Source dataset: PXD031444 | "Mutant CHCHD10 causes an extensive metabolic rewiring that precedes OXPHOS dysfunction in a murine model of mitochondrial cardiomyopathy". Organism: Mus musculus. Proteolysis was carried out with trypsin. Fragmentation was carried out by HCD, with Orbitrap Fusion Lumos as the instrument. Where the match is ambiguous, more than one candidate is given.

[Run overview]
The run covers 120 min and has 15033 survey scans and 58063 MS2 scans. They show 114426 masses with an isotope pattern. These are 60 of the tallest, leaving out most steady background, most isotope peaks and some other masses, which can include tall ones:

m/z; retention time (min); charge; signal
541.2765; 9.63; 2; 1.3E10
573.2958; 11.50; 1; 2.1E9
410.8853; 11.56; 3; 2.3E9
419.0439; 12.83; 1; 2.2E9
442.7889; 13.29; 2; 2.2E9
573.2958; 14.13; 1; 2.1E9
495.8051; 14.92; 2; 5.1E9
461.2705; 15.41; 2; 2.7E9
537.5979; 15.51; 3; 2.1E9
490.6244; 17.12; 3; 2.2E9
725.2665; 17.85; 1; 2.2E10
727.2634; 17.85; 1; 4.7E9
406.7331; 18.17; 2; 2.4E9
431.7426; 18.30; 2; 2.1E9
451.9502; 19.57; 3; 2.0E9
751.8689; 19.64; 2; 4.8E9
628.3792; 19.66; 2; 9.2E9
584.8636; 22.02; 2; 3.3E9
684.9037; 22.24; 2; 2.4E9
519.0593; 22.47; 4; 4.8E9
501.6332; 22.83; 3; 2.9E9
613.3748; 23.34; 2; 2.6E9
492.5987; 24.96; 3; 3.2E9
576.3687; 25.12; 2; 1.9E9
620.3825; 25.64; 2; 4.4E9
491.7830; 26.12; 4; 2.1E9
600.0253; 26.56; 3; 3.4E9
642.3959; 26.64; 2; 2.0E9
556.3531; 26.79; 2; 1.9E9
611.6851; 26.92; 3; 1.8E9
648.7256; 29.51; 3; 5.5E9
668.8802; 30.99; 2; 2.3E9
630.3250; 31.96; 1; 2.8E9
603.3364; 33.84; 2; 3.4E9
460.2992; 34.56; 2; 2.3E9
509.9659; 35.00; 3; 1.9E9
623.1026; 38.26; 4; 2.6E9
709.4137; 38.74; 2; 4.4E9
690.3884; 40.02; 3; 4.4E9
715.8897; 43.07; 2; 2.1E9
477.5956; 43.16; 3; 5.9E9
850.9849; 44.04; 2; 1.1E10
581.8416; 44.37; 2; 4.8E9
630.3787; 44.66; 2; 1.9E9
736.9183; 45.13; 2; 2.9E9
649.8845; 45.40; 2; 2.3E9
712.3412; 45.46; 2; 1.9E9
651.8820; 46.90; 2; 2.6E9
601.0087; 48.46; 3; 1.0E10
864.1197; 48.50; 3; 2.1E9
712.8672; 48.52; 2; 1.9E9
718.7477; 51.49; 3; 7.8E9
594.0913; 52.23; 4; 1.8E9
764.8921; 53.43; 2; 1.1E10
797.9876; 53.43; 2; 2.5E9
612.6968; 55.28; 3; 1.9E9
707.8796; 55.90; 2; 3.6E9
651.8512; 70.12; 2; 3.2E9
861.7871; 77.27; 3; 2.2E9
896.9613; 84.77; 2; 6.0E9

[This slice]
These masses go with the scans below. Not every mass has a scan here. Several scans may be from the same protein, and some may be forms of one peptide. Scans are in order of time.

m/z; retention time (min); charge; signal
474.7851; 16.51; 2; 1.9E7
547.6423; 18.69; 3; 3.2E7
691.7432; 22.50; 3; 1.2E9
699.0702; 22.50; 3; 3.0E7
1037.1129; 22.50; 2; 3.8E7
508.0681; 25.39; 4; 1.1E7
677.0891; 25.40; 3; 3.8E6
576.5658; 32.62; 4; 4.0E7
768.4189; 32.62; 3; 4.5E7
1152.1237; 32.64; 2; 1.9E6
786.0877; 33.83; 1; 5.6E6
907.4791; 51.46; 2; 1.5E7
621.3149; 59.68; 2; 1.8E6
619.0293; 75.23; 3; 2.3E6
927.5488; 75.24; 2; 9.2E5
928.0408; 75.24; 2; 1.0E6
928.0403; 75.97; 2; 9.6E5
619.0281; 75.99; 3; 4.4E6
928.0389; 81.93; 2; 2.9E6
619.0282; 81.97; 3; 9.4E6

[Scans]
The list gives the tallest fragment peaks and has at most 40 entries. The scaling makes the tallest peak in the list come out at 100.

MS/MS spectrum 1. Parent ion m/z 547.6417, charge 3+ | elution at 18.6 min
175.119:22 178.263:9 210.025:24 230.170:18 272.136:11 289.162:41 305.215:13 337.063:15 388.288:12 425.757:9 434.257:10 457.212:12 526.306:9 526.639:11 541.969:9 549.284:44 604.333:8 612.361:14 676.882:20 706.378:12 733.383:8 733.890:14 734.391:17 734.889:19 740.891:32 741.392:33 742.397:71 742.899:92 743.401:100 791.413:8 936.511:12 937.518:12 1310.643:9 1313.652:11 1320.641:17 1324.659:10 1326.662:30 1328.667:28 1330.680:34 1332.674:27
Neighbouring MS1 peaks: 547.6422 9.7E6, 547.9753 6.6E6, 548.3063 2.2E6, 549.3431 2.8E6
Fragment ions: 175.119 is y1, 289.162 is y2, 425.757 is y4^2, 604.333 is y7^2, 434.257 is b1, 549.284 is b2, 791.413 is b4, 612.361 is b5^2, 676.882 is b6^2, 272.136 is y2-NH3, 541.969 is parent-NH3^3, 305.215 is whole tag
Proposed peptide: [TMTpro]-EDIEK[TMTpro]ENR, probability 99%

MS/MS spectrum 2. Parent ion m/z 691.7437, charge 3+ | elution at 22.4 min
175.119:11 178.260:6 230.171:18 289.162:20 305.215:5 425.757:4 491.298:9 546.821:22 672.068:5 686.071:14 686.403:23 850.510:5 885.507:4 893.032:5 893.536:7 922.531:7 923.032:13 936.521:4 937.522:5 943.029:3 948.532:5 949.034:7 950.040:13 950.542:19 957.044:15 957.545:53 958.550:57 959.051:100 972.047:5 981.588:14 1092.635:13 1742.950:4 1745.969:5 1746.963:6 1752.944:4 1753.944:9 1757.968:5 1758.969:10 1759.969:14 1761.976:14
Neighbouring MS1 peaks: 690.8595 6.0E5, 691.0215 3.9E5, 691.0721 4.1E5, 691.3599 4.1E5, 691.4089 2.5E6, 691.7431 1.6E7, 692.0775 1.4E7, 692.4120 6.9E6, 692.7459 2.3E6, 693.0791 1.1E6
Against scan 1, this peptide measures about 432.31 Da heavier. Shared peaks include that scan's y1, y2 and y4^2. Shifted by that mass, divided by the ion's charge: that scan's b2 to 981.588 (b3 here), b6^2 to 893.032 (b7^2 here).
Fragment ions: 175.119 is y1, 289.162 is y2, 850.510 is y4, 425.757 is y4^2, 1092.635 is y6, 546.821 is y6^2, 981.588 is b3, 491.298 is b3^2, 893.032 is b7^2, 686.071 is parent-NH3^3, 305.215 is whole tag, 686.403 is parent-NH3^3 iso1, 893.536 is b7^2 iso1
Proposed peptide: [TMTpro]-K[TMTpro]EDIEK[TMTpro]ENR, probability 99%

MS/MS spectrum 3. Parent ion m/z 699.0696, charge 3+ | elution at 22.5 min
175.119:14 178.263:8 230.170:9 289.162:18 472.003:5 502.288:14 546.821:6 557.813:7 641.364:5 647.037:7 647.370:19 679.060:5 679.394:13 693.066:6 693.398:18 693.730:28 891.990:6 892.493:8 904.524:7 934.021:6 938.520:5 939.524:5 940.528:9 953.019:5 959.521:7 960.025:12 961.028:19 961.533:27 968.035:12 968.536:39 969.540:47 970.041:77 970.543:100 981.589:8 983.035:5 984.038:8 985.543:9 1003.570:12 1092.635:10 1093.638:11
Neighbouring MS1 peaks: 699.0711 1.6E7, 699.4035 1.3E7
Fragment ions: 175.119 is y1, 289.162 is y2, 1092.635 is y6, 546.821 is y6^2, 1003.570 is b3, 502.288 is b3^2, 961.533 is y5-H2O, 693.066 is parent-H2O^3, 693.398 is parent-NH3^3, 693.730 is parent-NH3^3 iso1, 1093.638 is y6 iso1
Proposed peptide: [TMTpro]-K[TMTpro]EDIEK[TMTpro]ENR, carrying a sodium ion in place of a proton (+21.982 Da) at an undetermined site, probability 30%

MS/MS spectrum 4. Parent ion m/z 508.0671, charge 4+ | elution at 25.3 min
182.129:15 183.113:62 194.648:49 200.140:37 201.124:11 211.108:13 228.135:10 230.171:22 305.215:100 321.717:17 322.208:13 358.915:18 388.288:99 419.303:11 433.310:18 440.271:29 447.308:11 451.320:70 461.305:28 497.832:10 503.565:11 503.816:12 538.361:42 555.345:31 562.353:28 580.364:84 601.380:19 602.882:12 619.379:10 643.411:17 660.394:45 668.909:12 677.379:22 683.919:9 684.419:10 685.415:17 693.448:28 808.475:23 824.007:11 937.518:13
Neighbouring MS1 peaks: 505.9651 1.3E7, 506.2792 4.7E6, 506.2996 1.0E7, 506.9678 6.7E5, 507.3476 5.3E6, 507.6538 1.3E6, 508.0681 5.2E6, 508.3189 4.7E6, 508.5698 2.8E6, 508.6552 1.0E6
Fragment ions: 451.320 is y1, 580.364 is y2, 693.448 is y3, 808.475 is y4, 937.518 is y5, 685.415 is y6^2, 601.380 is y7^3, 228.135 is b2, 668.909 is b6^2, 433.310 is y1-H2O, 562.353 is y2-H2O, 211.108 is b2-NH3, 643.411 is b3-NH3, 321.717 is b3-H2O^2, 322.208 is b3-NH3^2, 538.361 is b4-NH3^2, 602.882 is b5-NH3^2, 660.394 is b6-NH3^2, 200.140 is a2, 503.565 is parent-H2O^4, 503.816 is parent-NH3^4, 677.379 is internal K[TMTpro]ED, 305.215 is whole tag
Proposed peptide: QVK[TMTpro]K[TMTpro]EDIEK[TMTpro], probability 99%

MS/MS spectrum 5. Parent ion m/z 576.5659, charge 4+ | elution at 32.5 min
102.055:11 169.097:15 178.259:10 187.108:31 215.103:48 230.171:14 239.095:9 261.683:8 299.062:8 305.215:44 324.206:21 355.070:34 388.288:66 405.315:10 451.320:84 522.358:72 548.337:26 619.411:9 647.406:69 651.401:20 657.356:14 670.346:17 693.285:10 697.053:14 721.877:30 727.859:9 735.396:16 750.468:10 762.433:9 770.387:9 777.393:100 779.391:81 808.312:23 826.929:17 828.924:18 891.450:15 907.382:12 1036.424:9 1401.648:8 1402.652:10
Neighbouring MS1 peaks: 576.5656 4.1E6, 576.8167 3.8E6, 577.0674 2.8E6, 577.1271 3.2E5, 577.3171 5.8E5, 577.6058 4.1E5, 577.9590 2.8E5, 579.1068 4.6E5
Fragment ions: 451.320 is y1, 522.358 is y2, 261.683 is y2^2, 651.401 is y3, 750.468 is y4, 657.356 is y8^2, 721.877 is y9^2, 779.391 is y10^2, 828.924 is y11^2, 697.053 is y12^3, 735.396 is y13^3, 215.103 is b2, 647.406 is b3, 324.206 is b3^2, 777.393 is b10^2, 826.929 is b11^2, 891.450 is b12^2, 770.387 is y10-H2O^2, 187.108 is a2, 619.411 is a3, 548.337 is internal DK[TMTpro], 762.433 is internal DK[TMTpro]VD, 102.055 is imm E, 305.215 is whole tag
Proposed peptide: VDK[TMTpro]VDEERYDVEAK[TMTpro], probability 99%

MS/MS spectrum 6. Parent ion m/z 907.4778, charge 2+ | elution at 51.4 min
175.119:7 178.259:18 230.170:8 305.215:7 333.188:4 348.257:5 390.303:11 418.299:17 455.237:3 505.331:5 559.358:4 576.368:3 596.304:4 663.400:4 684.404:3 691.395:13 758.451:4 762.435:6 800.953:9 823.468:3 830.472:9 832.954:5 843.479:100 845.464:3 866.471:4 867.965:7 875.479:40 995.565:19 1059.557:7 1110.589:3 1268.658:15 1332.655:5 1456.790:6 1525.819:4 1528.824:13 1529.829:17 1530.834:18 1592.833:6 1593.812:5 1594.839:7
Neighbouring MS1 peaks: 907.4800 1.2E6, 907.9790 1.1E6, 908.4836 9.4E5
Fragment ions: 175.119 is y1, 333.188 is y3, 559.358 is y5, 758.451 is y7, 418.299 is b1, 505.331 is b2, 576.368 is b3, 691.395 is b4, 762.435 is b5, 1059.557 is y10-CH4SO, 1332.655 is y13-CH4SO, 845.464 is b6-CH4SO, 390.303 is a1, 663.400 is a4, 875.479 is parent-CH4SO^2, 305.215 is whole tag
Proposed peptide: [TMTpro]-ISADAM[Oxidation]M[Oxidation]QALLGTR, probability 99%

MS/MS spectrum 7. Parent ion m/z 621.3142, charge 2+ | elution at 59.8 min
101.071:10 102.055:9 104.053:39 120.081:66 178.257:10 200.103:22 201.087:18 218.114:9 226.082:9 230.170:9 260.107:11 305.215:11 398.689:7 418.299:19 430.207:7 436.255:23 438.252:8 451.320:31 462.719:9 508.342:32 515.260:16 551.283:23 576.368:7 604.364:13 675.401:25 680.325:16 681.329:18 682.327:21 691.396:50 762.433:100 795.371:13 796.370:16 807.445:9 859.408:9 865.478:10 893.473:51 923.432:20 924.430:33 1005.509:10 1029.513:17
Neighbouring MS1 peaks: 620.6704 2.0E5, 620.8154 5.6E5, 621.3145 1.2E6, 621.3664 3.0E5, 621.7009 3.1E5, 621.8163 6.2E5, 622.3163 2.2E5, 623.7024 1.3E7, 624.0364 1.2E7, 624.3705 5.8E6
Compared with scan 6, the neutral mass is about 572.33 Da lighter. The peaks in common include that scan's b1, b3, b4 and b5.
Fragment ions: 218.114 is y2, 418.299 is b1, 576.368 is b3, 691.396 is b4, 762.433 is b5, 893.473 is b6, 200.103 is y2-H2O, 201.087 is y2-NH3, 865.478 is a6, 101.071 is imm Q, 104.053 is imm M, 305.215 is whole tag
Proposed peptide: [TMTpro]-ISADAMMQA, probability 99%

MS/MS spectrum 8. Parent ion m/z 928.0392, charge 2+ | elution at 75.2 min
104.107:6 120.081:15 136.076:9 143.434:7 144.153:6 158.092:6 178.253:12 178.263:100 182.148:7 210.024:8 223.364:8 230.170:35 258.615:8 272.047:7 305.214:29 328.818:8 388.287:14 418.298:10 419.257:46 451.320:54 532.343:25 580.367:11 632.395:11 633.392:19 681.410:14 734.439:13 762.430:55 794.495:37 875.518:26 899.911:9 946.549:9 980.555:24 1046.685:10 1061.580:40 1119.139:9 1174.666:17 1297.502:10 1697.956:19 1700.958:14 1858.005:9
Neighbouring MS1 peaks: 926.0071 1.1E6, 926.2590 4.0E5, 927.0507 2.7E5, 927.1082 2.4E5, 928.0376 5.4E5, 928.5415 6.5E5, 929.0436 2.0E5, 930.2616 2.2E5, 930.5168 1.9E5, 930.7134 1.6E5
Fragment ions: 451.320 is y1, 580.367 is y2, 681.410 is y3, 794.495 is y4, 980.555 is y6, 419.257 is b1, 532.343 is b2, 633.392 is b3, 762.430 is b4, 875.518 is b5, 946.549 is b6, 1061.580 is b7, 1174.666 is b8, 734.439 is a4, 305.214 is whole tag
Proposed peptide: [TMTpro]-NITEIADLTQ[Deamidated]K[TMTpro], probability 99%

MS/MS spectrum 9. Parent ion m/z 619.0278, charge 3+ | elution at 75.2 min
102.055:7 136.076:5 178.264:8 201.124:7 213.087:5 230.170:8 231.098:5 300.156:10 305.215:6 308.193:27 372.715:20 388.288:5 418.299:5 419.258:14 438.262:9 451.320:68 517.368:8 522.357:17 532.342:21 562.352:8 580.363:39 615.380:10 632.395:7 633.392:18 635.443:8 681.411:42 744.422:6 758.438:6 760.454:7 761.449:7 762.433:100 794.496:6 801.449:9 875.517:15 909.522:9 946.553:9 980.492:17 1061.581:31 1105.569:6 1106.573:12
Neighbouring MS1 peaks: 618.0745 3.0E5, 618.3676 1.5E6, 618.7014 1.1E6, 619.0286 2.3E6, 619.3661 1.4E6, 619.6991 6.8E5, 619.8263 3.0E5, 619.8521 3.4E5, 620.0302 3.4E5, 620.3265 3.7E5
Same neutral mass as scan 8, in a different charge state and at about the same time. Shared peaks include scan 8's b4, b5, b6, b7, y1, y2, y3 and y4.
Fragment ions: 451.320 is y1, 580.363 is y2, 681.411 is y3, 794.496 is y4, 909.522 is y5, 419.258 is b1, 532.342 is b2, 633.392 is b3, 762.433 is b4, 875.517 is b5, 946.553 is b6, 1061.581 is b7, 562.352 is y2-H2O, 615.380 is b3-H2O, 744.422 is b4-H2O, 213.087 is internal TE-H2O, 231.098 is internal TE, 300.156 is internal IAD, 102.055 is imm E, 305.215 is whole tag
Proposed peptide: [TMTpro]-NITEIADLTQ[Deamidated]K[TMTpro], probability 99%

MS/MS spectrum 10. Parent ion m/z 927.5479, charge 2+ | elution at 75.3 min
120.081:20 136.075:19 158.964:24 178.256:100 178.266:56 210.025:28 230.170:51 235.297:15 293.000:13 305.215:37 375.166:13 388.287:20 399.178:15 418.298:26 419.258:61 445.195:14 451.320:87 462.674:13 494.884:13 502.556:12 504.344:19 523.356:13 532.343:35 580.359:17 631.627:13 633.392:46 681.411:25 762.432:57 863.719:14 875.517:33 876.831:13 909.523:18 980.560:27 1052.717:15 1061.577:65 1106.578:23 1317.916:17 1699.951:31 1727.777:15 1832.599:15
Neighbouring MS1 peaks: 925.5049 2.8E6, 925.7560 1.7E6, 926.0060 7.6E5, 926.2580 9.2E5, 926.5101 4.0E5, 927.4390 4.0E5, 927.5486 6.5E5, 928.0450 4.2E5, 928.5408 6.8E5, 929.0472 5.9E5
Compared with scan 9, this peptide measures about 0.98 Da lighter. The peaks in common include scan 9's b1, b2, b3, b4, b5, b7 and y1.
Fragment ions: 451.320 is y1, 419.258 is b1, 532.343 is b2, 633.392 is b3, 762.432 is b4, 875.517 is b5, 1061.577 is b7, 504.344 is a2, 305.215 is whole tag
Proposed peptide: [TMTpro]-NITEIADLTQK[TMTpro], probability 99%

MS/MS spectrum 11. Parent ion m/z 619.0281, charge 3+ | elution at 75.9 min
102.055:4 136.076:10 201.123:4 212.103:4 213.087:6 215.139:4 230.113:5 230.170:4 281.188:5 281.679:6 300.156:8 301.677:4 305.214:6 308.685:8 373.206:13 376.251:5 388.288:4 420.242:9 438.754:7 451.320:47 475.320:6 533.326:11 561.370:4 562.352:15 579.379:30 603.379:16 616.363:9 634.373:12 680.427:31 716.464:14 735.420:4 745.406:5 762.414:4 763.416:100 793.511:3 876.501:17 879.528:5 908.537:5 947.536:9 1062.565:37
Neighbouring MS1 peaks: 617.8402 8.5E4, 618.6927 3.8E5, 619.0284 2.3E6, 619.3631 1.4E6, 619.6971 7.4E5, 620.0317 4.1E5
Relative to scan 10, the neutral mass is about 0.98 Da heavier. Shared peaks include that scan's y1. Shifted by that mass: that scan's b1 to 420.242, b2 to 533.326, b3 to 634.373, b4 to 763.416, b5 to 876.501.
Fragment ions: 451.320 is y1, 579.379 is y2, 680.427 is y3, 793.511 is y4, 908.537 is y5, 420.242 is b1, 533.326 is b2, 634.373 is b3, 763.416 is b4, 876.501 is b5, 947.536 is b6, 1062.565 is b7, 561.370 is y2-H2O, 562.352 is y2-NH3, 281.679 is y2-NH3^2, 616.363 is b3-H2O, 745.406 is b4-H2O, 735.420 is a4, 212.103 is internal TQ-H2O, 215.139 is internal IT, 230.113 is internal TQ, 300.156 is internal IAD, 102.055 is imm E, 305.214 is whole tag
Proposed peptide: [TMTpro]-N[Deamidated]ITEIADLTQK[TMTpro], probability 99%

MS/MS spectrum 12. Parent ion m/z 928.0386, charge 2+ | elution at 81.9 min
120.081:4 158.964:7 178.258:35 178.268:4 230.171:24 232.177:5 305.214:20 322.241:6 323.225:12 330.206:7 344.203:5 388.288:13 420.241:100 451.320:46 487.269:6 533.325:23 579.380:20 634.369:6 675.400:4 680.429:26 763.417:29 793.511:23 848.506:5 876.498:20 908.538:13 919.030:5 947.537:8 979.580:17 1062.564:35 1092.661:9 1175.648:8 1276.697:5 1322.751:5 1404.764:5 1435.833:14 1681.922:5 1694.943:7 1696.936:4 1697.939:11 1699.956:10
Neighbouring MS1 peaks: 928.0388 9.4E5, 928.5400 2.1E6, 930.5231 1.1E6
The same neutral mass as scan 11, at another charge, but 6 min later. Recurring here: scan 11's b5, b6, b7, y1, y2, y3, y4 and y5.
Fragment ions: 451.320 is y1, 579.380 is y2, 680.429 is y3, 793.511 is y4, 908.538 is y5, 979.580 is y6, 1092.661 is y7, 1322.751 is y9, 1435.833 is y10, 420.241 is b1, 533.325 is b2, 634.369 is b3, 763.417 is b4, 876.498 is b5, 947.537 is b6, 1062.564 is b7, 1175.648 is b8, 1276.697 is b9, 1404.764 is b10, 848.506 is a5, 919.030 is parent-H2O^2, 305.214 is whole tag
Proposed peptide: [TMTpro]-N[Deamidated]ITEIADLTQK[TMTpro], probability 99%

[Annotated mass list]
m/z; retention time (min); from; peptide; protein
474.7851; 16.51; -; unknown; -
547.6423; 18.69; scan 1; [TMTpro]-EDIEK[TMTpro]ENR; Tnni3
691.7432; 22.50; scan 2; [TMTpro]-K[TMTpro]EDIEK[TMTpro]ENR; Tnni3
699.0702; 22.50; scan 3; [TMTpro]-K[TMTpro]EDIEK[TMTpro]ENR with a sodium ion in place of a proton (+21.982 Da) (unlocalised) (only a guess); Tnni3, if the peptide is right
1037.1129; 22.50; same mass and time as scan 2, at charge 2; [TMTpro]-K[TMTpro]EDIEK[TMTpro]ENR; Tnni3
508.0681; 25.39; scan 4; QVK[TMTpro]K[TMTpro]EDIEK[TMTpro]; Tnni3
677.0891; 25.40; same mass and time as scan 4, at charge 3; QVK[TMTpro]K[TMTpro]EDIEK[TMTpro]; Tnni3
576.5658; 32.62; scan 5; VDK[TMTpro]VDEERYDVEAK[TMTpro]; Tnni3
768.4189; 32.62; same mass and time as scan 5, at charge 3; VDK[TMTpro]VDEERYDVEAK[TMTpro]; Tnni3
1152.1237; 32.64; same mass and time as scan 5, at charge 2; VDK[TMTpro]VDEERYDVEAK[TMTpro]; Tnni3
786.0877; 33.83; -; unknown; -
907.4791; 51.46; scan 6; [TMTpro]-ISADAM[Oxidation]M[Oxidation]QALLGTR; Tnni3
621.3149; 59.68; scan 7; [TMTpro]-ISADAMMQA; Tnni3
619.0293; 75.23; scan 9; [TMTpro]-NITEIADLTQ[Deamidated]K[TMTpro]; Tnni3
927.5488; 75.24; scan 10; [TMTpro]-NITEIADLTQK[TMTpro]; Tnni3
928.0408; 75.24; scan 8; [TMTpro]-NITEIADLTQ[Deamidated]K[TMTpro]; Tnni3
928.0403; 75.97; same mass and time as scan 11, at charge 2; [TMTpro]-N[Deamidated]ITEIADLTQK[TMTpro]; Tnni3
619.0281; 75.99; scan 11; [TMTpro]-N[Deamidated]ITEIADLTQK[TMTpro]; Tnni3
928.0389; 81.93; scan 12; [TMTpro]-N[Deamidated]ITEIADLTQK[TMTpro]; Tnni3
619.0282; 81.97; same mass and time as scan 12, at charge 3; [TMTpro]-N[Deamidated]ITEIADLTQK[TMTpro]; Tnni3

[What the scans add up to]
- Scans 1, 2, 4, 5, 6, 7, 8, 9, 10, 11 and 12: 7 peptides of Troponin I, cardiac muscle (Tnni3, P48787). These scans cover residues 105-118, 122-132, 150-163 and 176-187 of its 211 residues. Scan 3 may belong here too.